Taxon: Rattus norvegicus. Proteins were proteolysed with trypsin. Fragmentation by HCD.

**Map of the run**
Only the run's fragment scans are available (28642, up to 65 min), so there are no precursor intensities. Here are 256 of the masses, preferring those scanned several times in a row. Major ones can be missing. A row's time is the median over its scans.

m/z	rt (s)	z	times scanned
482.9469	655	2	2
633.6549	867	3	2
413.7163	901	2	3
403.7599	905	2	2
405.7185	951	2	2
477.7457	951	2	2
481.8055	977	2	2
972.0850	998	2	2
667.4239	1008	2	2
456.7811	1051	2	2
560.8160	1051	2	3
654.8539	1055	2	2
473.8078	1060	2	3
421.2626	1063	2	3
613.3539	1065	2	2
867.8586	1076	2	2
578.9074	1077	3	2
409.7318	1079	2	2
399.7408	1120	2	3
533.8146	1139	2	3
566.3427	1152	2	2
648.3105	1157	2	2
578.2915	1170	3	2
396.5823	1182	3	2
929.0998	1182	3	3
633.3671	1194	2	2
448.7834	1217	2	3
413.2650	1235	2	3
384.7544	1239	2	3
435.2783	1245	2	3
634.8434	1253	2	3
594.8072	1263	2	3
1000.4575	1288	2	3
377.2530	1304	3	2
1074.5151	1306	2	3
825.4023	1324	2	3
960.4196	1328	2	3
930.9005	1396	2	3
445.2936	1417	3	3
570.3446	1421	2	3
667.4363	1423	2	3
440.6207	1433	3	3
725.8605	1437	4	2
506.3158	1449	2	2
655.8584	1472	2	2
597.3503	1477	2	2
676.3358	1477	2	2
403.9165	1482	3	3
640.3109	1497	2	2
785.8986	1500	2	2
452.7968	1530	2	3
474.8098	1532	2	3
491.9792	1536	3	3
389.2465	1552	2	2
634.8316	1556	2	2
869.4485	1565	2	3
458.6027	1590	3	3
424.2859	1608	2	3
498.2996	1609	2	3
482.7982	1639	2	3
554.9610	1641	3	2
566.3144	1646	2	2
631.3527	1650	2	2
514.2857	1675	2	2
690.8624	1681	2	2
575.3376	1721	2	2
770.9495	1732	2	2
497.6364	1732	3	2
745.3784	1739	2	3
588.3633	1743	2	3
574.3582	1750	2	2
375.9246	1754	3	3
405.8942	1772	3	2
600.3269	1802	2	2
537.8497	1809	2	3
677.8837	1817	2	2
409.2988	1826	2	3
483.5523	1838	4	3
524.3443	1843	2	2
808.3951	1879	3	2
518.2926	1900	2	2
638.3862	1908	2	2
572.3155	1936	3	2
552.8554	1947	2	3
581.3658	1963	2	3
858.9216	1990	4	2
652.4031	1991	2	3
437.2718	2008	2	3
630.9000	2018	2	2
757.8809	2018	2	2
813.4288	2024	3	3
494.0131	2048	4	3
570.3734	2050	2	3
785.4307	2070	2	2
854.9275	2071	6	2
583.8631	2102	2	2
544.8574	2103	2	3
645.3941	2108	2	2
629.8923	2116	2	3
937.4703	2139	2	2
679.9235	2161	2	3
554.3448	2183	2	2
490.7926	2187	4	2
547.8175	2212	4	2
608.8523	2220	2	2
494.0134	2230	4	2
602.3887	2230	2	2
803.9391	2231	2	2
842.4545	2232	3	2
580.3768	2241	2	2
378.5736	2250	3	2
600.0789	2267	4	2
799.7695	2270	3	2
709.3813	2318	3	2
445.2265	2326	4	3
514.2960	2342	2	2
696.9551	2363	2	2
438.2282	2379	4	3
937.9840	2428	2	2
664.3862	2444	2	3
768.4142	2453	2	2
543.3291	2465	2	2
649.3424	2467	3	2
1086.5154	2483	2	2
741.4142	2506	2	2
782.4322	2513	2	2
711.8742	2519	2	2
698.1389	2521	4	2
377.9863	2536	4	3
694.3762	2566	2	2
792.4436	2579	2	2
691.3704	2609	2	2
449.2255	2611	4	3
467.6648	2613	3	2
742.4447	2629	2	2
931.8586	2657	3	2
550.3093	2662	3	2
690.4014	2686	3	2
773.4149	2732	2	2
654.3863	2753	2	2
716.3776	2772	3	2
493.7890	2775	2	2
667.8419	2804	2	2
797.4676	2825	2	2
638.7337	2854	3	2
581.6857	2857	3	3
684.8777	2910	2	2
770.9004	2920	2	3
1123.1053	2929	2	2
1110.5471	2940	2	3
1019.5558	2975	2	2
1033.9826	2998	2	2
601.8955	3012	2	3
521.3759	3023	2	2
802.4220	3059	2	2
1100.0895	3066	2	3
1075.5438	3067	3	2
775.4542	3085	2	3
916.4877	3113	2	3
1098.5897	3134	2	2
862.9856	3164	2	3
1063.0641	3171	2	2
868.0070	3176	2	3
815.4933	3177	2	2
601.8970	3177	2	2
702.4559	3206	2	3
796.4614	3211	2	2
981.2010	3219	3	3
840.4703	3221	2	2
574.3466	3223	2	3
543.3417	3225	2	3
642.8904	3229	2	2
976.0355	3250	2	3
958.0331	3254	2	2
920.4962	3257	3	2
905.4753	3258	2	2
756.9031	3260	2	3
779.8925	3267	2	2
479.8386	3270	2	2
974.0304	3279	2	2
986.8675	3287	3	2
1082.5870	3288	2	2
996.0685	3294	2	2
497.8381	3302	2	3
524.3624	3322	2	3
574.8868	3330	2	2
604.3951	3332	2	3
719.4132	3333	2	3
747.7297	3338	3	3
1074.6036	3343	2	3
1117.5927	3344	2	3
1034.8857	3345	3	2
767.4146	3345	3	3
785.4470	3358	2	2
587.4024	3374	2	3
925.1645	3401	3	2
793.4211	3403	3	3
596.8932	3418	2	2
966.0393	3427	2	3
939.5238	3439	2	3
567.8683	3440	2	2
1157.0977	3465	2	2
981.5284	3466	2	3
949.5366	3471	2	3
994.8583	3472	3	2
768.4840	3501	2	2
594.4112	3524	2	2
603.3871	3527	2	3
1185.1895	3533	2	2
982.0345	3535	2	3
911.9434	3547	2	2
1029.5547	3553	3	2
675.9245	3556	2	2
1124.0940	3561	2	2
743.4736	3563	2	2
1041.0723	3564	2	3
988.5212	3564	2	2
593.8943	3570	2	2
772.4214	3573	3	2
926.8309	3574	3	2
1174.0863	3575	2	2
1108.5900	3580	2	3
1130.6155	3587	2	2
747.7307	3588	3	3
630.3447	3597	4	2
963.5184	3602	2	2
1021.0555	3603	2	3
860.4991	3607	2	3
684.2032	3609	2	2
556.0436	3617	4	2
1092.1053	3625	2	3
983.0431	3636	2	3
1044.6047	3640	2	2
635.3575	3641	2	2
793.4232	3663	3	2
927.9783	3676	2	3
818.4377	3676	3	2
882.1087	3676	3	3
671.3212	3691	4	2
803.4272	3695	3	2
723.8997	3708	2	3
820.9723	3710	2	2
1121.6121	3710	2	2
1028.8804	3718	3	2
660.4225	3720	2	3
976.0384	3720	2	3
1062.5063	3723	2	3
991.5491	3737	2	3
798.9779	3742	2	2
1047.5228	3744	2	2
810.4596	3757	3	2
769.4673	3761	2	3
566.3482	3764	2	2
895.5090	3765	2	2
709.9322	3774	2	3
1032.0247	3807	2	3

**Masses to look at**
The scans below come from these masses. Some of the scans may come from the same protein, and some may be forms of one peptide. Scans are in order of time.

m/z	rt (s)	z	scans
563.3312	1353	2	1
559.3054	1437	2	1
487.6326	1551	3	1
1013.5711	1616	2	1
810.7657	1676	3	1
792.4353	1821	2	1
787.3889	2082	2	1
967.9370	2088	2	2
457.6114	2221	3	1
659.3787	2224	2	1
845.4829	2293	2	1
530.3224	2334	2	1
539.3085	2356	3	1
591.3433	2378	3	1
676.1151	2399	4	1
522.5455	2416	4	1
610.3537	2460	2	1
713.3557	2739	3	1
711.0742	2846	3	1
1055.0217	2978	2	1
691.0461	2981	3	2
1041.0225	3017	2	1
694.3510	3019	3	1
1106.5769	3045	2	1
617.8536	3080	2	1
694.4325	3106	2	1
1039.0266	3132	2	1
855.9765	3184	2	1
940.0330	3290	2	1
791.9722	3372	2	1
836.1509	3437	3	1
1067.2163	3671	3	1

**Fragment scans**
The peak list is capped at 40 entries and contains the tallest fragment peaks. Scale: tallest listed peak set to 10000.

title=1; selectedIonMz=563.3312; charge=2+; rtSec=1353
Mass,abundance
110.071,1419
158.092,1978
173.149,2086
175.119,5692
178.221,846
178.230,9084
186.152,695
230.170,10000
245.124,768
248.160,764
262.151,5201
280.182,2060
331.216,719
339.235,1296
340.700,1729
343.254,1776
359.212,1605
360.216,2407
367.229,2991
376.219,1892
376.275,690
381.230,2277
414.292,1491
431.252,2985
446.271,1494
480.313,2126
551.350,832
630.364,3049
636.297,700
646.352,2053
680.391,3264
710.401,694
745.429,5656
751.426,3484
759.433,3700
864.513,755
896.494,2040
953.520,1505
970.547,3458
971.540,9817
Putative peptide: (tmt)-HLAEAISR
Est. probability: 99%
Interpreted peaks:
m/z 175.119: y1 +R
m/z 262.151: y2 +S
m/z 446.271: y4 +AI
m/z 646.352: y6 +AE
m/z 759.433: y7 +L
m/z 367.229: b1 +(tmt)-H
m/z 480.313: b2 +L
m/z 551.350: b3 +A
m/z 680.391: b4 +E
m/z 340.700: b4²⁺
m/z 751.426: b5 +A
m/z 376.219: b5²⁺
m/z 864.513: b6 +I
m/z 158.092: y1-NH3
m/z 245.124: y2-NH3
m/z 339.235: a1
m/z 110.071: imm. H
m/z 230.170: tag ion

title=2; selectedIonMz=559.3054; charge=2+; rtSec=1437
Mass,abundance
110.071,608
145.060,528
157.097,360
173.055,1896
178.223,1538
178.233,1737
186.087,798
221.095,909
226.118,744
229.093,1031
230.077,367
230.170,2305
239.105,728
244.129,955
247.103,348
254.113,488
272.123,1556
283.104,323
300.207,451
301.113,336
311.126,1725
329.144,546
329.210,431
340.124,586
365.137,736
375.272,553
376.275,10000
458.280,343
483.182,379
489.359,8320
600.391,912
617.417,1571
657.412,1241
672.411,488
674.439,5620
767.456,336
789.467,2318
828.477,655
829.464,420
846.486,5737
Putative peptide: DGVGDGQLK(tmt)
Est. probability: 99%
Interpreted peaks:
m/z 376.275: y1 +K(tmt)
m/z 489.359: y2 +L
m/z 617.417: y3 +Q
m/z 674.439: y4 +G
m/z 789.467: y5 +D
m/z 846.486: y6 +G
m/z 173.055: b2 +DG
m/z 272.123: b3 +V
m/z 329.144: b4 +G
m/z 600.391: y3-NH3
m/z 657.412: y4-NH3
m/z 329.210: y4-NH3²⁺
m/z 828.477: y6-H2O
m/z 829.464: y6-NH3
m/z 254.113: b3-H2O
m/z 483.182: b6-H2O
m/z 145.060: a2
m/z 244.129: a3
m/z 157.097: internal-GV
m/z 186.087: internal-GQ
m/z 230.077: internal-GDG
m/z 301.113: internal-DGQ
m/z 230.170: tag ion

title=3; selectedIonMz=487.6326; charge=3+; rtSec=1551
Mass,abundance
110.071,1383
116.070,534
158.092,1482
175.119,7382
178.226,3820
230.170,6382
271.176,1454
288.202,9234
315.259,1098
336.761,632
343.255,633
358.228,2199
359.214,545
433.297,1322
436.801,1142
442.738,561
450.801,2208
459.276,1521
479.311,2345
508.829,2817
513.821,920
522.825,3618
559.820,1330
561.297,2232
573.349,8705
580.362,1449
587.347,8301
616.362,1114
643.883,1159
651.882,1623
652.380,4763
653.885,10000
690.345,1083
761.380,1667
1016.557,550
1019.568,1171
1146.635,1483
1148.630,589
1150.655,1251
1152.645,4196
Putative peptide: (tmt)-LK(tmt)AEGSEIR
Est. probability: 99%
Interpreted peaks:
m/z 175.119: y1 +R
m/z 288.202: y2 +I
m/z 561.297: y5 +GSE
m/z 690.345: y6 +E
m/z 761.380: y7 +A
m/z 559.820: y8²⁺ +K(tmt)
m/z 343.255: b1 +(tmt)-L
m/z 450.801: b4²⁺ +K(tmt)AE
m/z 479.311: b5²⁺ +G
m/z 522.825: b6²⁺ +S
m/z 587.347: b7²⁺ +E
m/z 643.883: b8²⁺ +I
m/z 158.092: y1-NH3
m/z 271.176: y2-NH3
m/z 513.821: b6-H2O²⁺
m/z 315.259: a1
m/z 230.170: tag ion

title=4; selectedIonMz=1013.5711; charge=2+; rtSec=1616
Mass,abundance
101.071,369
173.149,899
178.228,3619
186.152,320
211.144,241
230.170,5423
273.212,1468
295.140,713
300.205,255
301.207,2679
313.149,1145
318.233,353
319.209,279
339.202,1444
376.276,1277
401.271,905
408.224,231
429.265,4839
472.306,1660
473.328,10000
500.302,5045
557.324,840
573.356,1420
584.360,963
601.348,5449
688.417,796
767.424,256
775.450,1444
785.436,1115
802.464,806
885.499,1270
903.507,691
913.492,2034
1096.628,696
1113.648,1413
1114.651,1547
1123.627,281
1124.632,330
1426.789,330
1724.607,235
Putative peptide: (tmt)-AQATPSQPLQSSQPK(tmt)
Est. probability: 99%
Interpreted peaks:
m/z 376.276: y1 +K(tmt)
m/z 473.328: y2 +P
m/z 688.417: y4 +SQ
m/z 775.450: y5 +S
m/z 903.507: y6 +Q
m/z 1113.648: y8 +PL
m/z 557.324: y8²⁺
m/z 301.207: b1 +(tmt)-A
m/z 429.265: b2 +Q
m/z 500.302: b3 +A
m/z 601.348: b4 +T
m/z 785.436: b6 +PS
m/z 913.492: b7 +Q
m/z 1123.627: b9 +PL
m/z 584.360: y3-NH3
m/z 885.499: y6-H2O
m/z 767.424: b6-H2O
m/z 273.212: a1
m/z 401.271: a2
m/z 472.306: a3
m/z 573.356: a4
m/z 211.144: internal-PL
m/z 295.140: internal-PSQ-H2O
m/z 313.149: internal-PSQ
m/z 339.202: internal-QPL
m/z 101.071: imm. Q
m/z 230.170: tag ion
m/z 1114.651: y8+i
m/z 1124.632: b9+i

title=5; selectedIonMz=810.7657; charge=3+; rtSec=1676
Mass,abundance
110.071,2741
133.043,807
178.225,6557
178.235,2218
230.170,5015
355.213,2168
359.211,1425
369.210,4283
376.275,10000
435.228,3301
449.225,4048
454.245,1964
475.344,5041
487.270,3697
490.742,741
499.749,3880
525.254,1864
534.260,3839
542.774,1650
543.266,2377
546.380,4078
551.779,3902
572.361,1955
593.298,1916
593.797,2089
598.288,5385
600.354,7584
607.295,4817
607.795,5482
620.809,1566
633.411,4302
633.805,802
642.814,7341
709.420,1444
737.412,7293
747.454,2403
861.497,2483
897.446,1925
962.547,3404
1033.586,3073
Putative peptide: (tmt)-EQLHC(cam)TSQALATNNSAVK(tmt)
Est. probability: 99%
Interpreted peaks:
m/z 376.275: y1 +K(tmt)
m/z 475.344: y2 +V
m/z 546.380: y3 +A
m/z 633.411: y4 +S
m/z 747.454: y5 +N
m/z 861.497: y6 +N
m/z 962.547: y7 +T
m/z 1033.586: y8 +A
m/z 359.211: b1 +(tmt)-E
m/z 487.270: b2 +Q
m/z 600.354: b3 +L
m/z 737.412: b4 +H
m/z 369.210: b4²⁺
m/z 897.446: b5 +C(cam)
m/z 449.225: b5²⁺
m/z 499.749: b6²⁺ +T
m/z 543.266: b7²⁺ +S
m/z 607.295: b8²⁺ +Q
m/z 642.814: b9²⁺ +A
m/z 490.742: b6-H2O²⁺
m/z 534.260: b7-H2O²⁺
m/z 598.288: b8-H2O²⁺
m/z 633.805: b9-H2O²⁺
m/z 572.361: a3
m/z 709.420: a4
m/z 110.071: imm. H
m/z 133.043: imm. C(cam)
m/z 230.170: tag ion
m/z 607.795: b8²⁺+i

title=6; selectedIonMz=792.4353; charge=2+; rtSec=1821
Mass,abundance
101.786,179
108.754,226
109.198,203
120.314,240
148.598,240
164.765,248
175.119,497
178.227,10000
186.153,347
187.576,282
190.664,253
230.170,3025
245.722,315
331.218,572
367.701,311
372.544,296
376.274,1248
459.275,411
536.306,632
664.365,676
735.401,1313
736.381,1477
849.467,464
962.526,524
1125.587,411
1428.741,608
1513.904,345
Putative peptide: (tmt)-TQYNIAQC(cam)K(tmt)
Est. probability: 99%
Interpreted peaks:
m/z 376.274: y1 +K(tmt)
m/z 536.306: y2 +C(cam)
m/z 664.365: y3 +Q
m/z 735.401: y4 +A
m/z 962.526: y6 +NI
m/z 1125.587: y7 +Y
m/z 331.218: b1 +(tmt)-T
m/z 459.275: b2 +Q
m/z 736.381: b4 +YN
m/z 849.467: b5 +I
m/z 230.170: tag ion

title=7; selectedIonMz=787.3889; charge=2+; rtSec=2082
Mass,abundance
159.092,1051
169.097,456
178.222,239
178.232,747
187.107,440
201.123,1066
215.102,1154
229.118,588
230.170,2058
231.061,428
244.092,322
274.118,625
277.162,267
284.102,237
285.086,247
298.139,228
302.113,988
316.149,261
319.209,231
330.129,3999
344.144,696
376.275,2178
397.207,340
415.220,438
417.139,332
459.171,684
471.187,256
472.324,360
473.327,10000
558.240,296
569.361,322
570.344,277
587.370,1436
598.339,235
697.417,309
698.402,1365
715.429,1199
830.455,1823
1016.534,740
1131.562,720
Putative peptide: VDDIDWDQNPK(tmt)
Est. probability: 99%
Interpreted peaks:
m/z 376.275: y1 +K(tmt)
m/z 473.327: y2 +P
m/z 587.370: y3 +N
m/z 715.429: y4 +Q
m/z 830.455: y5 +D
m/z 1016.534: y6 +W
m/z 1131.562: y7 +D
m/z 215.102: b2 +VD
m/z 330.129: b3 +D
m/z 558.240: b5 +ID
m/z 569.361: y3-H2O
m/z 570.344: y3-NH3
m/z 697.417: y4-H2O
m/z 698.402: y4-NH3
m/z 187.107: a2
m/z 201.123: internal-DI-CO
m/z 229.118: internal-DI
m/z 231.061: internal-DD
m/z 244.092: internal-DQ
m/z 274.118: internal-DW-CO
m/z 302.113: internal-DW
m/z 344.144: internal-DDI
m/z 417.139: internal-DWD
m/z 459.171: internal-DDID
m/z 159.092: imm. W
m/z 230.170: tag ion

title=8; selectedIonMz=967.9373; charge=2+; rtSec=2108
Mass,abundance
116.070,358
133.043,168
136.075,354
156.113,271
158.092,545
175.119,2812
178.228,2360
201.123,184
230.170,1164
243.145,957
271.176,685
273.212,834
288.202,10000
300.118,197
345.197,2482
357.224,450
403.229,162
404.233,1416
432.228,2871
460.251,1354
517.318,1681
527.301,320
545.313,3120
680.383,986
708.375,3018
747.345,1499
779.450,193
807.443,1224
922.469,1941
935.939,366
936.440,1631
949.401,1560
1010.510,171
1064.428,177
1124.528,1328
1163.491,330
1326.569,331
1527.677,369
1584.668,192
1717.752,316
Putative peptide: (tmt)-DSLYVDSDC(cam)TM(ox)DIR
Est. probability: 99%
Interpreted peaks:
m/z 175.119: y1 +R
m/z 288.202: y2 +I
m/z 403.229: y3 +D
m/z 345.197: b1 +(tmt)-D
m/z 432.228: b2 +S
m/z 545.313: b3 +L
m/z 708.375: b4 +Y
m/z 807.443: b5 +V
m/z 922.469: b6 +D
m/z 1124.528: b8 +SD
m/z 158.092: y1-NH3
m/z 271.176: y2-NH3
m/z 747.345: y6-CH4SO
m/z 949.401: y8-CH4SO
m/z 1064.428: y9-CH4SO
m/z 1163.491: y10-CH4SO
m/z 1326.569: y11-CH4SO
m/z 527.301: b3-H2O
m/z 404.233: a2
m/z 517.318: a3
m/z 680.383: a4
m/z 779.450: a5
m/z 935.939: parent-CH4SO²⁺
m/z 201.123: internal-SL
m/z 133.043: imm. C(cam)
m/z 136.075: imm. Y
m/z 230.170: tag ion

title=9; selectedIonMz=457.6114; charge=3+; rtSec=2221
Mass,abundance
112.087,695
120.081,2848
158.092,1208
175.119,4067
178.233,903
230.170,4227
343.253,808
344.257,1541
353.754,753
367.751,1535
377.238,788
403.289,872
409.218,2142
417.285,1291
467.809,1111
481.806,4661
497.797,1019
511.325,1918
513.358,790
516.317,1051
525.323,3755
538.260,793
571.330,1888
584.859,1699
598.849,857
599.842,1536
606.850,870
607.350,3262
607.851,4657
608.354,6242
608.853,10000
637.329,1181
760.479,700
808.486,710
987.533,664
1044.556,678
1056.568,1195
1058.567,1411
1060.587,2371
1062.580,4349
Putative peptide: (tmt)-FK(tmt)VESFR
Est. probability: 99%
Interpreted peaks:
m/z 175.119: y1 +R
m/z 409.218: y3 +SF
m/z 538.260: y4 +E
m/z 637.329: y5 +V
m/z 497.797: y6²⁺ +K(tmt)
m/z 377.238: b1 +(tmt)-F
m/z 367.751: b2²⁺ +K(tmt)
m/z 417.285: b3²⁺ +V
m/z 481.806: b4²⁺ +E
m/z 525.323: b5²⁺ +S
m/z 158.092: y1-NH3
m/z 516.317: b5-H2O²⁺
m/z 112.087: imm. R-NH3
m/z 120.081: imm. F
m/z 230.170: tag ion

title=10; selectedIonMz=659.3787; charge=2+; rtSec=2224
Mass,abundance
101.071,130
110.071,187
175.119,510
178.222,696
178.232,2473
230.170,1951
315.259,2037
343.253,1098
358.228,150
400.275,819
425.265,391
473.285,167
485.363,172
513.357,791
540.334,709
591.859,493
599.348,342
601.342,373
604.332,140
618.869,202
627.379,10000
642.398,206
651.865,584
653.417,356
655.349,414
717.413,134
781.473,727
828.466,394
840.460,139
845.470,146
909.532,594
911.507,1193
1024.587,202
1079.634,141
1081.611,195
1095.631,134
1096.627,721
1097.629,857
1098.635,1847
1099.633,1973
Putative peptide: (tmt)-IM(ox)NLQQIGR
Est. probability: 90%
Interpreted peaks:
m/z 175.119: y1 +R
m/z 473.285: y4 +QIG
m/z 601.342: y5 +Q
m/z 828.466: y7 +NL
m/z 343.253: b1 +(tmt)-I
m/z 604.332: b3 +M(ox)N
m/z 717.413: b4 +L
m/z 845.470: b5 +Q
m/z 911.507: y8-CH4SO
m/z 540.334: b3-CH4SO
m/z 653.417: b4-CH4SO
m/z 781.473: b5-CH4SO
m/z 909.532: b6-CH4SO
m/z 1079.634: b8-CH4SO
m/z 315.259: a1
m/z 627.379: parent-CH4SO²⁺
m/z 101.071: imm. Q
m/z 230.170: tag ion

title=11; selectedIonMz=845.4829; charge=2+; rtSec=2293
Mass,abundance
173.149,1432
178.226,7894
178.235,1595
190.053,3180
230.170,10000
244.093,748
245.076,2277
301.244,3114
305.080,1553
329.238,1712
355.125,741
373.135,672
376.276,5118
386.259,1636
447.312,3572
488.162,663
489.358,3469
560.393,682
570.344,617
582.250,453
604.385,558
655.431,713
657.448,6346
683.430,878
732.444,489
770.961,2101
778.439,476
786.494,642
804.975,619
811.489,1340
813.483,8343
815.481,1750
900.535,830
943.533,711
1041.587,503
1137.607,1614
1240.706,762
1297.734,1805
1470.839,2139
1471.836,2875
Putative peptide: (tmt)-VGPSLQM(ox)QDLK(tmt)
Est. probability: 99%
Interpreted peaks:
m/z 376.276: y1 +K(tmt)
m/z 489.358: y2 +L
m/z 604.385: y3 +D
m/z 732.444: y4 +Q
m/z 329.238: b1 +(tmt)-V
m/z 386.259: b2 +G
m/z 570.344: b4 +PS
m/z 683.430: b5 +L
m/z 811.489: b6 +Q
m/z 815.481: y5-CH4SO
m/z 943.533: y6-CH4SO
m/z 1240.706: y9-CH4SO
m/z 1297.734: y10-CH4SO
m/z 1137.607: b9-CH4SO
m/z 301.244: a1
m/z 655.431: a5
m/z 813.483: parent-CH4SO²⁺
m/z 230.170: tag ion

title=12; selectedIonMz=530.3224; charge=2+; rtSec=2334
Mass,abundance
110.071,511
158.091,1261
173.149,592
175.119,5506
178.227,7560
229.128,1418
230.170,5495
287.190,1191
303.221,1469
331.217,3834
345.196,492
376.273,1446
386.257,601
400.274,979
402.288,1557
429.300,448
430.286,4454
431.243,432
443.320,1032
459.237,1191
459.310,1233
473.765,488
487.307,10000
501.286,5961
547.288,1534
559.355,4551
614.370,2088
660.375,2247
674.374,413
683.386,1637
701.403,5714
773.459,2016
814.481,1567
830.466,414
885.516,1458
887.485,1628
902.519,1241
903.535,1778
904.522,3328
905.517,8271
Putative peptide: (tmt)-GVDLSLAR
Est. probability: 99%
Interpreted peaks:
m/z 175.119: y1 +R
m/z 559.355: y5
m/z 674.374: y6 +D
m/z 773.459: y7 +V
m/z 287.190: b1 +(tmt)-G
m/z 386.257: b2 +V
m/z 501.286: b3 +D
m/z 614.370: b4 +L
m/z 701.403: b5 +S
m/z 814.481: b6 +L
m/z 885.516: b7 +A
m/z 158.091: y1-NH3
m/z 229.128: y2-NH3
m/z 683.386: b5-H2O
m/z 230.170: tag ion

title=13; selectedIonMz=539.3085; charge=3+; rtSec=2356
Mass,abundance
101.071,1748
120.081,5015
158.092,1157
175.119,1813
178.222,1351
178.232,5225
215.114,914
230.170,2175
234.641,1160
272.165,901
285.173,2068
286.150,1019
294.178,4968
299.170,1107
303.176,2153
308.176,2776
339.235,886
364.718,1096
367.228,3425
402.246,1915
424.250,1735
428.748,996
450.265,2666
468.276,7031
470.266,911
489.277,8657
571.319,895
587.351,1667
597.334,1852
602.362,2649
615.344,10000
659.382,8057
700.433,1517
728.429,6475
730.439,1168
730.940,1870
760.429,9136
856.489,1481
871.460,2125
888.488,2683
Putative peptide: (tmt)-HTFLQTGLSVAGR
Est. probability: 99%
Interpreted peaks:
m/z 175.119: y1 +R
m/z 303.176: y3 +AG
m/z 402.246: y4 +V
m/z 489.277: y5 +S
m/z 602.362: y6 +L
m/z 659.382: y7 +G
m/z 760.429: y8 +T
m/z 888.488: y9 +Q
m/z 367.228: b1 +(tmt)-H
m/z 468.276: b2 +T
m/z 234.641: b2²⁺
m/z 615.344: b3 +F
m/z 308.176: b3²⁺
m/z 728.429: b4 +L
m/z 364.718: b4²⁺
m/z 856.489: b5 +Q
m/z 428.748: b5²⁺
m/z 158.092: y1-NH3
m/z 215.114: y2-NH3
m/z 286.150: y3-NH3
m/z 871.460: y9-NH3
m/z 450.265: b2-H2O
m/z 597.334: b3-H2O
m/z 299.170: b3-H2O²⁺
m/z 470.266: b6-H2O²⁺
m/z 339.235: a1
m/z 587.351: a3
m/z 700.433: a4
m/z 101.071: imm. Q
m/z 120.081: imm. F
m/z 230.170: tag ion

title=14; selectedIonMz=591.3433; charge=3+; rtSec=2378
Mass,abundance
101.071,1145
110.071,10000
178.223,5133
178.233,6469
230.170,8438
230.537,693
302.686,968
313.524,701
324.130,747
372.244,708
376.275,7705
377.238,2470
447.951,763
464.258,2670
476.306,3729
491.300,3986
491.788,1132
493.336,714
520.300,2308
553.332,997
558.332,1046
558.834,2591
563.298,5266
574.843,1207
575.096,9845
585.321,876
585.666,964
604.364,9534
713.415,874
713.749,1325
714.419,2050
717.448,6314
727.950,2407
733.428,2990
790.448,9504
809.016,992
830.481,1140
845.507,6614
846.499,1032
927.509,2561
Putative peptide: (tmt)-FVQLQHGEIDK(tmt)
Est. probability: 99%
Interpreted peaks:
m/z 376.275: y1 +K(tmt)
m/z 491.300: y2 +D
m/z 733.428: y4 +EI
m/z 790.448: y5 +G
m/z 927.509: y6 +H
m/z 464.258: y6²⁺
m/z 377.238: b1 +(tmt)-F
m/z 476.306: b2 +V
m/z 604.364: b3 +Q
m/z 717.448: b4 +L
m/z 845.507: b5 +Q
m/z 491.788: b6²⁺ +H
m/z 520.300: b7²⁺ +G
m/z 585.666: parent-NH3³⁺
m/z 324.130: internal-HGE
m/z 101.071: imm. Q
m/z 110.071: imm. H
m/z 230.170: tag ion

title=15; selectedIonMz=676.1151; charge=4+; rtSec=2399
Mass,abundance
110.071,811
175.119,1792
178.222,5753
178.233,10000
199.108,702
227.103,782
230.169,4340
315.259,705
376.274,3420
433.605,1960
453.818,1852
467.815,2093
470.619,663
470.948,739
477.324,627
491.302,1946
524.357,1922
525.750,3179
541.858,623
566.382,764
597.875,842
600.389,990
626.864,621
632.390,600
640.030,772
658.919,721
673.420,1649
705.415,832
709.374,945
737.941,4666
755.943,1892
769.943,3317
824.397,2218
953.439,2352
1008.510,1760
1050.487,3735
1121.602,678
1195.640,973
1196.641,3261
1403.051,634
Putative peptide: (tmt)-IK(tmt)PHLM(ox)SQELPEDW(diox)DK(tmt)
Est. probability: 90%
Interpreted peaks:
m/z 376.274: y1 +K(tmt)
m/z 491.302: y2 +D
m/z 709.374: y3 +W(diox)
m/z 824.397: y4 +D
m/z 953.439: y5 +E
m/z 1050.487: y6 +P
m/z 525.750: y6²⁺
m/z 467.815: b4²⁺
m/z 524.357: b5²⁺ +L
m/z 597.875: b6²⁺ +M(ox)
m/z 705.415: b8²⁺ +SQ
m/z 470.619: b8³⁺
m/z 769.943: b9²⁺ +E
m/z 632.390: b7-H2O²⁺
m/z 315.259: a1
m/z 110.071: imm. H
m/z 230.169: tag ion

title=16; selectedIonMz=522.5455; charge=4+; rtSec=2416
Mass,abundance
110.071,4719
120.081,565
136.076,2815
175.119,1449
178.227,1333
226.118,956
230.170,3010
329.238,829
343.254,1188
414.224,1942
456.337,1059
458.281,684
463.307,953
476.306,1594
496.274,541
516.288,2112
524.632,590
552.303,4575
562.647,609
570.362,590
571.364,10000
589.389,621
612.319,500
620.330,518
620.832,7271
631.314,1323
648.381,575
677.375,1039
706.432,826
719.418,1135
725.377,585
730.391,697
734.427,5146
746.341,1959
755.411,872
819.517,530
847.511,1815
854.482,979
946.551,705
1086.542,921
Putative peptide: (tmt)-LIDYIHK(tmt)DDNVQR
Est. probability: 99%
Interpreted peaks:
m/z 175.119: y1 +R
m/z 516.288: y4 +NVQ
m/z 631.314: y5 +D
m/z 746.341: y6 +D
m/z 552.303: y7²⁺ +K(tmt)
m/z 620.832: y8²⁺ +H
m/z 414.224: y8³⁺
m/z 677.375: y9²⁺ +I
m/z 343.254: b1 +(tmt)-L
m/z 456.337: b2 +I
m/z 571.364: b3 +D
m/z 734.427: b4 +Y
m/z 847.511: b5 +I
m/z 524.632: b9³⁺
m/z 562.647: b10³⁺ +N
m/z 612.319: y8-NH3²⁺
m/z 706.432: a4
m/z 819.517: a5
m/z 725.377: internal-HK(tmt)DD
m/z 110.071: imm. H
m/z 136.076: imm. Y
m/z 230.170: tag ion

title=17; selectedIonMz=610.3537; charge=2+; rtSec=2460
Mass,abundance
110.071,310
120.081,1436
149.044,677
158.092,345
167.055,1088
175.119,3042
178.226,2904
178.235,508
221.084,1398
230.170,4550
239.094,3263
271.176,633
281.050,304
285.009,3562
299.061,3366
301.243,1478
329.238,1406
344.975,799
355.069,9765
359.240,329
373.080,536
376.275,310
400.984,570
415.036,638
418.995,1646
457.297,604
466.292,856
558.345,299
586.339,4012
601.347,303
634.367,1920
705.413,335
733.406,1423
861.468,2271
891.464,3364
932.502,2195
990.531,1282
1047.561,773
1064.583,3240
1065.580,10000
Putative peptide: (tmt)-VGAEFQALR
Est. probability: 99%
Interpreted peaks:
m/z 175.119: y1 +R
m/z 359.240: y3 +AL
m/z 634.367: y5 +FQ
m/z 891.464: y8 +GAE
m/z 329.238: b1 +(tmt)-V
m/z 457.297: b3 +GA
m/z 586.339: b4 +E
m/z 733.406: b5 +F
m/z 861.468: b6 +Q
m/z 932.502: b7 +A
m/z 158.092: y1-NH3
m/z 271.176: y2-NH3
m/z 301.243: a1
m/z 558.345: a4
m/z 705.413: a5
m/z 601.347: parent-H2O²⁺
m/z 120.081: imm. F
m/z 230.170: tag ion

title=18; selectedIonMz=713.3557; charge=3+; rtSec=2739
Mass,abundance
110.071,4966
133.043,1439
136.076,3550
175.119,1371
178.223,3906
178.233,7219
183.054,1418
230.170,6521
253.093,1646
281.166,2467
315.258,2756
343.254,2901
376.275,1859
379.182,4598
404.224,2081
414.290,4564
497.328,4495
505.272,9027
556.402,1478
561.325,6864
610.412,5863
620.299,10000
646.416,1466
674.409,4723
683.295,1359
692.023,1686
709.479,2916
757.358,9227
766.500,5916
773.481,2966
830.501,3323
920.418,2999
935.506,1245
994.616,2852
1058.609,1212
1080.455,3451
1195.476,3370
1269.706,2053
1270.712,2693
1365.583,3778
Putative peptide: (tmt)-LAM(ox)IVGIDC(cam)YHDTTAGR
Est. probability: 99%
Interpreted peaks:
m/z 175.119: y1 +R
m/z 404.224: y4 +TAG
m/z 505.272: y5 +T
m/z 620.299: y6 +D
m/z 757.358: y7 +H
m/z 379.182: y7²⁺
m/z 920.418: y8 +Y
m/z 1080.455: y9 +C(cam)
m/z 1195.476: y10 +D
m/z 1365.583: y12 +GI
m/z 683.295: y12²⁺
m/z 343.254: b1 +(tmt)-L
m/z 414.290: b2 +A
m/z 561.325: b3 +M(ox)
m/z 674.409: b4 +I
m/z 773.481: b5 +V
m/z 830.501: b6 +G
m/z 1058.609: b8 +ID
m/z 497.328: b3-CH4SO
m/z 610.412: b4-CH4SO
m/z 709.479: b5-CH4SO
m/z 766.500: b6-CH4SO
m/z 994.616: b8-CH4SO
m/z 315.258: a1
m/z 646.416: a4
m/z 692.023: parent-CH4SO³⁺
m/z 253.093: internal-HD
m/z 110.071: imm. H
m/z 133.043: imm. C(cam)
m/z 136.076: imm. Y
m/z 230.170: tag ion

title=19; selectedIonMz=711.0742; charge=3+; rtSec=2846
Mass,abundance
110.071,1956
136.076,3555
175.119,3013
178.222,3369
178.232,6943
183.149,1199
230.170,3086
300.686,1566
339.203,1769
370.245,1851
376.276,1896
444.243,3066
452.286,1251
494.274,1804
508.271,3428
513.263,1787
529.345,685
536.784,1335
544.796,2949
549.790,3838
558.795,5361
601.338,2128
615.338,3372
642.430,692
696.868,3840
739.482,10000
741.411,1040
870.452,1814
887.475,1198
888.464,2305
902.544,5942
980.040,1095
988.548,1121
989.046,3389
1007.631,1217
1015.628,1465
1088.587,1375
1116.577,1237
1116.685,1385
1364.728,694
Putative peptide: (tmt)-VRDGTEQTIYPIQIIR
Est. probability: 99%
Interpreted peaks:
m/z 175.119: y1 +R
m/z 529.345: y4 +QII
m/z 642.430: y5 +I
m/z 739.482: y6 +P
m/z 370.245: y6²⁺
m/z 902.544: y7 +Y
m/z 1015.628: y8 +I
m/z 1116.685: y9 +T
m/z 300.686: b3²⁺ +(tmt)-VRD
m/z 887.475: b6 +GTE
m/z 444.243: b6²⁺
m/z 508.271: b7²⁺ +Q
m/z 1116.577: b8 +T
m/z 558.795: b8²⁺
m/z 615.338: b9²⁺ +I
m/z 696.868: b10²⁺ +Y
m/z 741.411: b5-NH3
m/z 870.452: b6-NH3
m/z 549.790: b8-H2O²⁺
m/z 1088.587: a8
m/z 339.203: internal-PIQ
m/z 452.286: internal-PIQI
m/z 136.076: imm. Y
m/z 230.170: tag ion

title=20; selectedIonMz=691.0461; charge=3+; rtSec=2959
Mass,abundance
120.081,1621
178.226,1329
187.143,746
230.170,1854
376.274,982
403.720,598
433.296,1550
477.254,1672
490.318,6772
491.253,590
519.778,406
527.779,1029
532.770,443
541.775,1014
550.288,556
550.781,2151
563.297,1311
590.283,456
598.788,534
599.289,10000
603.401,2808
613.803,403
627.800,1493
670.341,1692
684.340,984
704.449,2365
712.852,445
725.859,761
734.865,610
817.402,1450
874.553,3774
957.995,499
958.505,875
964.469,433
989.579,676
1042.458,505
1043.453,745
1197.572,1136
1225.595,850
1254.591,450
Putative peptide: (tmt)-DREGFFTN(deam)GLTLGGK(tmt)
Est. probability: 99%
Interpreted peaks:
m/z 376.274: y1 +K(tmt)
m/z 433.296: y2 +G
m/z 490.318: y3 +G
m/z 603.401: y4 +L
m/z 704.449: y5 +T
m/z 874.553: y7 +GL
m/z 989.579: y8 +N(deam)
m/z 491.253: b6²⁺
m/z 541.775: b7²⁺ +T
m/z 1197.572: b8 +N(deam)
m/z 599.289: b8²⁺
m/z 1254.591: b9 +G
m/z 627.800: b9²⁺
m/z 684.340: b10²⁺ +L
m/z 734.865: b11²⁺ +T
m/z 670.341: b4-NH3
m/z 817.402: b5-NH3
m/z 964.469: b6-NH3
m/z 532.770: b7-H2O²⁺
m/z 590.283: b8-H2O²⁺
m/z 725.859: b11-H2O²⁺
m/z 120.081: imm. F
m/z 230.170: tag ion

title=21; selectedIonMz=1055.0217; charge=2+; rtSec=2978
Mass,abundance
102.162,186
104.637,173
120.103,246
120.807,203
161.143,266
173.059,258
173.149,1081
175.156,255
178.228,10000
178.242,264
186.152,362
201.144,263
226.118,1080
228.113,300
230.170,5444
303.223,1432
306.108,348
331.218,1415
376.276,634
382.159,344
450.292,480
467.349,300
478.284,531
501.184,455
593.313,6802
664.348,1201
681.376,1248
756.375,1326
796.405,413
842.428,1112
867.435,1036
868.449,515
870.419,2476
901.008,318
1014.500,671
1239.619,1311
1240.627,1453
Putative peptide: (tmt)-TFDYNPQFADW(diox)SK(tmt)
Est. probability: 90%
Interpreted peaks:
m/z 376.276: y1 +K(tmt)
m/z 681.376: y3 +W(diox)S
m/z 796.405: y4 +D
m/z 867.435: y5 +A
m/z 1014.500: y6 +F
m/z 1239.619: y8 +PQ
m/z 331.218: b1 +(tmt)-T
m/z 478.284: b2 +F
m/z 593.313: b3 +D
m/z 756.375: b4 +Y
m/z 870.419: b5 +N
m/z 664.348: y3-NH3
m/z 303.223: a1
m/z 450.292: a2
m/z 842.428: a5
m/z 226.118: internal-PQ
m/z 306.108: internal-W(diox)S
m/z 230.170: tag ion
m/z 1240.627: y8+i

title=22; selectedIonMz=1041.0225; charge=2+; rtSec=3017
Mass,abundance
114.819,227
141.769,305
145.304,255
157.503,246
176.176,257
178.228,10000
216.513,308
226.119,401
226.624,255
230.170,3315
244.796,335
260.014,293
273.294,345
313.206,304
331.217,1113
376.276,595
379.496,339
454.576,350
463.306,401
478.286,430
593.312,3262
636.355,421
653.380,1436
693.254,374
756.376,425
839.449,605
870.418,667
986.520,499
Compared with scan 21, this peptide measures about 28.00 Da lighter. The peaks in common include that scan's b1, b2, b3, b4, b5 and y1. Shifted by that mass: scan 21's y3 to 653.380, y5 to 839.449, y6 to 986.520.
Putative peptide: (tmt)-TFDYNPQFADW(kyn)SK(tmt)
Est. probability: 90%
Interpreted peaks:
m/z 376.276: y1 +K(tmt)
m/z 463.306: y2 +S
m/z 653.380: y3 +W(kyn)
m/z 839.449: y5 +AD
m/z 986.520: y6 +F
m/z 331.217: b1 +(tmt)-T
m/z 478.286: b2 +F
m/z 593.312: b3 +D
m/z 756.376: b4 +Y
m/z 870.418: b5 +N
m/z 636.355: y3-NH3
m/z 230.170: tag ion

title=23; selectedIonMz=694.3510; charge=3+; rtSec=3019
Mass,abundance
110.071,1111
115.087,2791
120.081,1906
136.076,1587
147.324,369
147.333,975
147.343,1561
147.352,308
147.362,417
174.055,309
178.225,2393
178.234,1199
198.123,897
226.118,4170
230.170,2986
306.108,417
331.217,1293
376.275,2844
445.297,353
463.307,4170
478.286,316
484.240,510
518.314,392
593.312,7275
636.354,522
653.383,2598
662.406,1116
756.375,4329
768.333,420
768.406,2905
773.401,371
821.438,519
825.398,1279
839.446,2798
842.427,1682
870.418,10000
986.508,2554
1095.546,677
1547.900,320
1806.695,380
The same neutral mass as scan 22, at another charge and at about the same time. The peaks in common include scan 22's b3, b4, b5, y1, y2, y3, y5 and y6.
Putative peptide: (tmt)-TFDYNPQFADW(kyn)SK(tmt)
Est. probability: 90%
Interpreted peaks:
m/z 376.275: y1 +K(tmt)
m/z 463.307: y2 +S
m/z 653.383: y3 +W(kyn)
m/z 768.406: y4 +D
m/z 839.446: y5 +A
m/z 986.508: y6 +F
m/z 331.217: b1 +(tmt)-T
m/z 478.286: b2 +F
m/z 593.312: b3 +D
m/z 756.375: b4 +Y
m/z 870.418: b5 +N
m/z 445.297: y2-H2O
m/z 636.354: y3-NH3
m/z 821.438: y5-H2O
m/z 842.427: a5
m/z 198.123: internal-PQ-CO
m/z 226.118: internal-PQ
m/z 306.108: internal-DW(kyn)
m/z 120.081: imm. F
m/z 136.076: imm. Y
m/z 230.170: tag ion

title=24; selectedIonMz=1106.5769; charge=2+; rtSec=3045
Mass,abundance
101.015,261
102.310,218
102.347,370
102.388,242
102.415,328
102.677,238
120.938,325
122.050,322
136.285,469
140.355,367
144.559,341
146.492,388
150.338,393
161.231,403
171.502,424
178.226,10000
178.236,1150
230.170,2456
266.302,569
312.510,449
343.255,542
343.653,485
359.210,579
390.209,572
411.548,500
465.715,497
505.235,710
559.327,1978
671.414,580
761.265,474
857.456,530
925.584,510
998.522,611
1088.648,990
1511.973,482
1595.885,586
Putative peptide: unassigned

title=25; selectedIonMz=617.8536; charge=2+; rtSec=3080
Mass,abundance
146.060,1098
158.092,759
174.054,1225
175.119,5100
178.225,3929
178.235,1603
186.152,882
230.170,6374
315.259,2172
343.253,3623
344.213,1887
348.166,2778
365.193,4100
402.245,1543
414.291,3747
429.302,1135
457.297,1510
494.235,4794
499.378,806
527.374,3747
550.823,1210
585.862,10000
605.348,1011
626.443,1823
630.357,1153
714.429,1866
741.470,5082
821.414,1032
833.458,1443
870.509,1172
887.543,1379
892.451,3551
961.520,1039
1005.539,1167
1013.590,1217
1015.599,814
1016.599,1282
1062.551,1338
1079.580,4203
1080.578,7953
Putative peptide: (tmt)-IFDLDQVR
Est. probability: 95%
Interpreted peaks:
m/z 175.119: y1 +R
m/z 402.245: y3 +QV
m/z 630.357: y5 +LD
m/z 892.451: y7 +FD
m/z 343.253: b1 +(tmt)-I
m/z 605.348: b3 +FD
m/z 833.458: b5 +LD
m/z 961.520: b6 +Q
m/z 158.092: y1-NH3
m/z 315.259: a1
m/z 230.170: tag ion

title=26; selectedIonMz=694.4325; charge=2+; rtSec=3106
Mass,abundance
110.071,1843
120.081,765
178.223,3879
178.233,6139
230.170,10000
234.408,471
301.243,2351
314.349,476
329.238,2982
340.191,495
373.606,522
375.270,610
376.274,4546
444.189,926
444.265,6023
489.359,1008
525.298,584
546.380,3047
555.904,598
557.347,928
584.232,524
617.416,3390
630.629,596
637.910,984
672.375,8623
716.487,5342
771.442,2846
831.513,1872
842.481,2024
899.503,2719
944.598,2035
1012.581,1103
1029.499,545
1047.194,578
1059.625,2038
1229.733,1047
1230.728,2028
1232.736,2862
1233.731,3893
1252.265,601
Putative peptide: (tmt)-VDLDVAGLK(tmt)
Est. probability: 99%
Interpreted peaks:
m/z 376.274: y1 +K(tmt)
m/z 489.359: y2 +L
m/z 546.380: y3 +G
m/z 617.416: y4 +A
m/z 716.487: y5 +V
m/z 831.513: y6 +D
m/z 944.598: y7 +L
m/z 1059.625: y8 +D
m/z 329.238: b1 +(tmt)-V
m/z 444.265: b2 +D
m/z 557.347: b3 +L
m/z 672.375: b4 +D
m/z 771.442: b5 +V
m/z 842.481: b6 +A
m/z 899.503: b7 +G
m/z 1012.581: b8 +L
m/z 301.243: a1
m/z 230.170: tag ion

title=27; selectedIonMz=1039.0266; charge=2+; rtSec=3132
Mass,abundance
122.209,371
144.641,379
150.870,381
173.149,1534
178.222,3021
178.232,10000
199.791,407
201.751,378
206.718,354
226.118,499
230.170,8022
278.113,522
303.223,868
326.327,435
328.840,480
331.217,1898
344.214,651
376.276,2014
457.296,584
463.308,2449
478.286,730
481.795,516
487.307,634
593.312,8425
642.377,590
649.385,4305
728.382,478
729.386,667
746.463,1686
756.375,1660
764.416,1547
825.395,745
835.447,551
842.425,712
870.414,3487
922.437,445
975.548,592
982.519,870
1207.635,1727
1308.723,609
Relative to scan 22, the neutral mass is about 3.99 Da lighter. Recurring here: that scan's b1, b2, b3, b4, b5, y1 and y2. Moved by the same mass: scan 22's y3 to 649.385, y5 to 835.447, y6 to 982.519.
Putative peptide: (tmt)-TFDYNPQFADWSK(tmt)
Est. probability: 99%
Interpreted peaks:
m/z 376.276: y1 +K(tmt)
m/z 463.308: y2 +S
m/z 649.385: y3 +W
m/z 764.416: y4 +D
m/z 835.447: y5 +A
m/z 982.519: y6 +F
m/z 1207.635: y8 +PQ
m/z 331.217: b1 +(tmt)-T
m/z 478.286: b2 +F
m/z 593.312: b3 +D
m/z 756.375: b4 +Y
m/z 870.414: b5 +N
m/z 303.223: a1
m/z 728.382: a4
m/z 842.425: a5
m/z 226.118: internal-PQ
m/z 278.113: internal-YN
m/z 230.170: tag ion

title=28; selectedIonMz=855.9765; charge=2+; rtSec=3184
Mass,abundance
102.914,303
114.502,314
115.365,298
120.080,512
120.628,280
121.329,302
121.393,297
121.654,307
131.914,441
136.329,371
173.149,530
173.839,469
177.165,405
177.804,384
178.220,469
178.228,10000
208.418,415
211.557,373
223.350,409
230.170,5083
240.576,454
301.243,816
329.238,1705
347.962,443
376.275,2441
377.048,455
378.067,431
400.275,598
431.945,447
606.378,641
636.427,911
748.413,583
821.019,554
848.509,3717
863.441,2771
Putative peptide: (tmt)-VASFNDPDFLK(tmt)
Est. probability: 99%
Interpreted peaks:
m/z 376.275: y1 +K(tmt)
m/z 636.427: y3 +FL
m/z 848.509: y5 +PD
m/z 329.238: b1 +(tmt)-V
m/z 400.275: b2 +A
m/z 748.413: b5 +SFN
m/z 863.441: b6 +D
m/z 301.243: a1
m/z 120.080: imm. F
m/z 230.170: tag ion

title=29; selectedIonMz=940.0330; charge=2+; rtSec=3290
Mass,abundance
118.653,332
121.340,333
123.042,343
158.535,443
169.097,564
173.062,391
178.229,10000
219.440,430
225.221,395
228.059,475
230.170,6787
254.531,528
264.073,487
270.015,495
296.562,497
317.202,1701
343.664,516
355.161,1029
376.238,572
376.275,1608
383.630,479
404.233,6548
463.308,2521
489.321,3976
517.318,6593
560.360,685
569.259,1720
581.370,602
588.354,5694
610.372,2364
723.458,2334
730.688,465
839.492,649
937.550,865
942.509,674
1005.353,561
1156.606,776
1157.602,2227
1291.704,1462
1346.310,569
Putative peptide: (tmt)-SSLAPAADVDIFSK(tmt)
Est. probability: 99%
Interpreted peaks:
m/z 376.275: y1 +K(tmt)
m/z 463.308: y2 +S
m/z 610.372: y3 +F
m/z 723.458: y4 +I
m/z 937.550: y6 +VD
m/z 1291.704: y10
m/z 317.202: b1 +(tmt)-S
m/z 404.233: b2 +S
m/z 517.318: b3 +L
m/z 588.354: b4 +A
m/z 942.509: b8
m/z 1156.606: b10 +VD
m/z 376.238: a2
m/z 489.321: a3
m/z 560.360: a4
m/z 169.097: internal-AP
m/z 355.161: internal-PAAD
m/z 569.259: internal-PAADVD
m/z 230.170: tag ion

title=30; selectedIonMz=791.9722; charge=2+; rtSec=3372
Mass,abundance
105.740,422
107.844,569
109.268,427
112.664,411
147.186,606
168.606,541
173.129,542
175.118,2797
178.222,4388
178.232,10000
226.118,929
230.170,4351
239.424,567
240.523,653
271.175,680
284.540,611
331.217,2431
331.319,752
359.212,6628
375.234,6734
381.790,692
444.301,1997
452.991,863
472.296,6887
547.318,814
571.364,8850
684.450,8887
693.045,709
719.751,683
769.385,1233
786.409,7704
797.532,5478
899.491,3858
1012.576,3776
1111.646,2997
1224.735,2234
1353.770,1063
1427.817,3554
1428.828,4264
Putative peptide: (tmt)-ELVLLPAGADSLR
Est. probability: 99%
Interpreted peaks:
m/z 175.118: y1 +R
m/z 375.234: y3 +SL
m/z 786.409: y8
m/z 899.491: y9 +L
m/z 1012.576: y10 +L
m/z 1111.646: y11 +V
m/z 1224.735: y12 +L
m/z 359.212: b1 +(tmt)-E
m/z 472.296: b2 +L
m/z 571.364: b3 +V
m/z 684.450: b4 +L
m/z 797.532: b5 +L
m/z 271.175: y2-NH3
m/z 769.385: y8-NH3
m/z 547.318: y11-H2O²⁺
m/z 331.217: a1
m/z 444.301: a2
m/z 226.118: internal-PAG
m/z 230.170: tag ion

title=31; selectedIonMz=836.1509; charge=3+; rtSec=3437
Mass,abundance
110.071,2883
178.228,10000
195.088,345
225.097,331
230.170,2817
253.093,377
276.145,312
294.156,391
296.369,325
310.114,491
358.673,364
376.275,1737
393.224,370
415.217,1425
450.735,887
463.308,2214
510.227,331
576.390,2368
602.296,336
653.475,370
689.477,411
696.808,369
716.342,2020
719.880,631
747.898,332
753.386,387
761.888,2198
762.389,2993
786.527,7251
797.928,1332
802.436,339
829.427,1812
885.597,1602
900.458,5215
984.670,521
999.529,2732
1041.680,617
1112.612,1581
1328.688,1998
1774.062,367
Putative peptide: (tmt)-DQENLAVITDHGVVPLLSK(tmt)
Est. probability: 99%
Interpreted peaks:
m/z 376.275: y1 +K(tmt)
m/z 463.308: y2 +S
m/z 576.390: y3 +L
m/z 689.477: y4 +L
m/z 786.527: y5 +P
m/z 885.597: y6 +V
m/z 984.670: y7 +V
m/z 1041.680: y8 +G
m/z 602.296: b3 +(tmt)-DQE
m/z 716.342: b4 +N
m/z 829.427: b5 +L
m/z 900.458: b6 +A
m/z 999.529: b7 +V
m/z 1112.612: b8 +I
m/z 1328.688: b10 +TD
m/z 761.888: b12²⁺ +HG
m/z 1774.062: y15-NH3
m/z 195.088: internal-HG
m/z 225.097: internal-DH-CO
m/z 253.093: internal-DH
m/z 294.156: internal-HGV
m/z 310.114: internal-DHG
m/z 393.224: internal-HGVV
m/z 110.071: imm. H
m/z 230.170: tag ion
m/z 762.389: b12²⁺+i

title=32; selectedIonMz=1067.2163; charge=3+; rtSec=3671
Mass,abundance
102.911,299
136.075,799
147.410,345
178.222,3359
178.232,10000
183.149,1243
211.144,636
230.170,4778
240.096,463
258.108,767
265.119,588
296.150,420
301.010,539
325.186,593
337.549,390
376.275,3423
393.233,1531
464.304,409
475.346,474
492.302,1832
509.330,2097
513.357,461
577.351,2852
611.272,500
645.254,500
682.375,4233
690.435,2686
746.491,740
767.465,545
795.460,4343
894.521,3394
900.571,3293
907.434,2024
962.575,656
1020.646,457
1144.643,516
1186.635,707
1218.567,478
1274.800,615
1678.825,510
Putative peptide: (tmt)-YVW(kyn)LVYEQEQPLNC(cam)DEPILSNK(tmt)
Est. probability: 90%
Interpreted peaks:
m/z 376.275: y1 +K(tmt)
m/z 577.351: y3 +SN
m/z 690.435: y4 +L
m/z 900.571: y6 +PI
m/z 1144.643: y8 +DE
m/z 393.233: b1 +(tmt)-Y
m/z 492.302: b2 +V
m/z 682.375: b3 +W(kyn)
m/z 795.460: b4 +L
m/z 894.521: b5 +V
m/z 1186.635: b7 +YE
m/z 464.304: a2
m/z 767.465: a4
m/z 183.149: internal-PL-CO
m/z 211.144: internal-PL
m/z 240.096: internal-EQ-H2O
m/z 258.108: internal-EQ
m/z 325.186: internal-PLN
m/z 136.075: imm. Y
m/z 230.170: tag ion

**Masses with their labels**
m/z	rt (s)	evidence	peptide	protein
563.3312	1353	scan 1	(tmt)-HLAEAISR	Odad2
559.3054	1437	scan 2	DGVGDGQLK(tmt)	Piwil1
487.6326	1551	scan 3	(tmt)-LK(tmt)AEGSEIR	P4hb
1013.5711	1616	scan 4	(tmt)-AQATPSQPLQSSQPK(tmt)	Aak1
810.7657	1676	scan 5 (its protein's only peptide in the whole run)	(tmt)-EQLHC(cam)TSQALATNNSAVK(tmt)	Syne2 (rests on one peptide)
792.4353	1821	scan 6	(tmt)-TQYNIAQC(cam)K(tmt)	Dnah10
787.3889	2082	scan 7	VDDIDWDQNPK(tmt)	Piwil1
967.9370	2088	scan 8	(tmt)-DSLYVDSDC(cam)TM(ox)DIR	Pfn2
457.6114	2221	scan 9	(tmt)-FK(tmt)VESFR	Pebp1
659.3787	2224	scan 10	(tmt)-IM(ox)NLQQIGR	Piwil1
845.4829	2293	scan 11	(tmt)-VGPSLQM(ox)QDLK(tmt)	Pcf11
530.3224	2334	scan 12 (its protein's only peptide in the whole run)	(tmt)-GVDLSLAR	Camkk2 (rests on one peptide)
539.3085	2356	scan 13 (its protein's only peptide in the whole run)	(tmt)-HTFLQTGLSVAGR	Pfn3 (rests on one peptide)
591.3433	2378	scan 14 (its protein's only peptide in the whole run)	(tmt)-FVQLQHGEIDK(tmt)	Cpeb4 (rests on one peptide)
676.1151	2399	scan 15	(tmt)-IK(tmt)PHLM(ox)SQELPEDW(diox)DK(tmt)	P4hb
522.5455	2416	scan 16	(tmt)-LIDYIHK(tmt)DDNVQR	Piwil1
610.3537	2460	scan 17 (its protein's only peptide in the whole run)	(tmt)-VGAEFQALR	Trim7 (rests on one peptide)
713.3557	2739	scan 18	(tmt)-LAM(ox)IVGIDC(cam)YHDTTAGR	Piwil1
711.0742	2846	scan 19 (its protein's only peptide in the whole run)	(tmt)-VRDGTEQTIYPIQIIR	Prss37 (rests on one peptide)
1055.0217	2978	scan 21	(tmt)-TFDYNPQFADW(diox)SK(tmt)	Piwil1
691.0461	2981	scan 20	(tmt)-DREGFFTN(deam)GLTLGGK(tmt)	Pfn2
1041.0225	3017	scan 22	(tmt)-TFDYNPQFADW(kyn)SK(tmt)	Piwil1
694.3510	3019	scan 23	(tmt)-TFDYNPQFADW(kyn)SK(tmt)	Piwil1
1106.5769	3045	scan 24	unassigned	-
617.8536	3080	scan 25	(tmt)-IFDLDQVR	Dnah10
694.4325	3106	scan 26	(tmt)-VDLDVAGLK(tmt)	Amine oxidase (Q7TP38)
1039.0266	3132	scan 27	(tmt)-TFDYNPQFADWSK(tmt)	Piwil1
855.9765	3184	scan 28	(tmt)-VASFNDPDFLK(tmt)	Dnah10
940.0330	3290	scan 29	(tmt)-SSLAPAADVDIFSK(tmt)	Aak1
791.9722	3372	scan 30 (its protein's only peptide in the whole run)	(tmt)-ELVLLPAGADSLR	Enkd1 (rests on one peptide)
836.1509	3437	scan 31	(tmt)-DQENLAVITDHGVVPLLSK(tmt)	Odad2
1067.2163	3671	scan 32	(tmt)-YVW(kyn)LVYEQEQPLNC(cam)DEPILSNK(tmt)	Pebp1

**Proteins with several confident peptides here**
- Scans 1 and 31: 2 peptides of Outer dynein arm-docking complex subunit 2 (Odad2, D3ZXG2). These scans cover residues 940-958 and 970-977 of its 1073 residues.
- Scans 2, 7, 10, 16, 18, 21, 22, 23 and 27: 6 peptides of Piwi-like RNA-mediated gene silencing 1 (Piwil1, D3ZTP9). These scans cover residues 224-232, 321-331, 426-438, 470-482, 627-643 and 704-712 of its 863 residues.
- Scans 3 and 15: 2 peptides of Protein disulfide-isomerase (P4hb, P04785). These scans cover residues 72-80 and 353-368 of its 509 residues.
- Scans 4 and 29: 2 peptides of AP2-associated protein kinase 1 (Aak1, A0A8I6A6D5). These scans cover residues 420-434 and 1082-1095 of its 1305 residues.
- Scans 6, 25 and 28: 3 peptides of Dynein, axonemal, heavy chain 10 (Dnah10, A0A8I6A269). These scans cover residues 3158-3166, 3578-3588 and 4335-4342 of its 4630 residues.
- Scans 8 and 20: 2 peptides of Profilin-2 (Pfn2, Q9EPC6). These scans cover residues 55-69 and 76-89 of its 140 residues.
- Scans 9 and 32: 2 peptides of Phosphatidylethanolamine-binding protein 1 (Pebp1, P31044). These scans cover residues 120-141 and 149-155 of its 187 residues.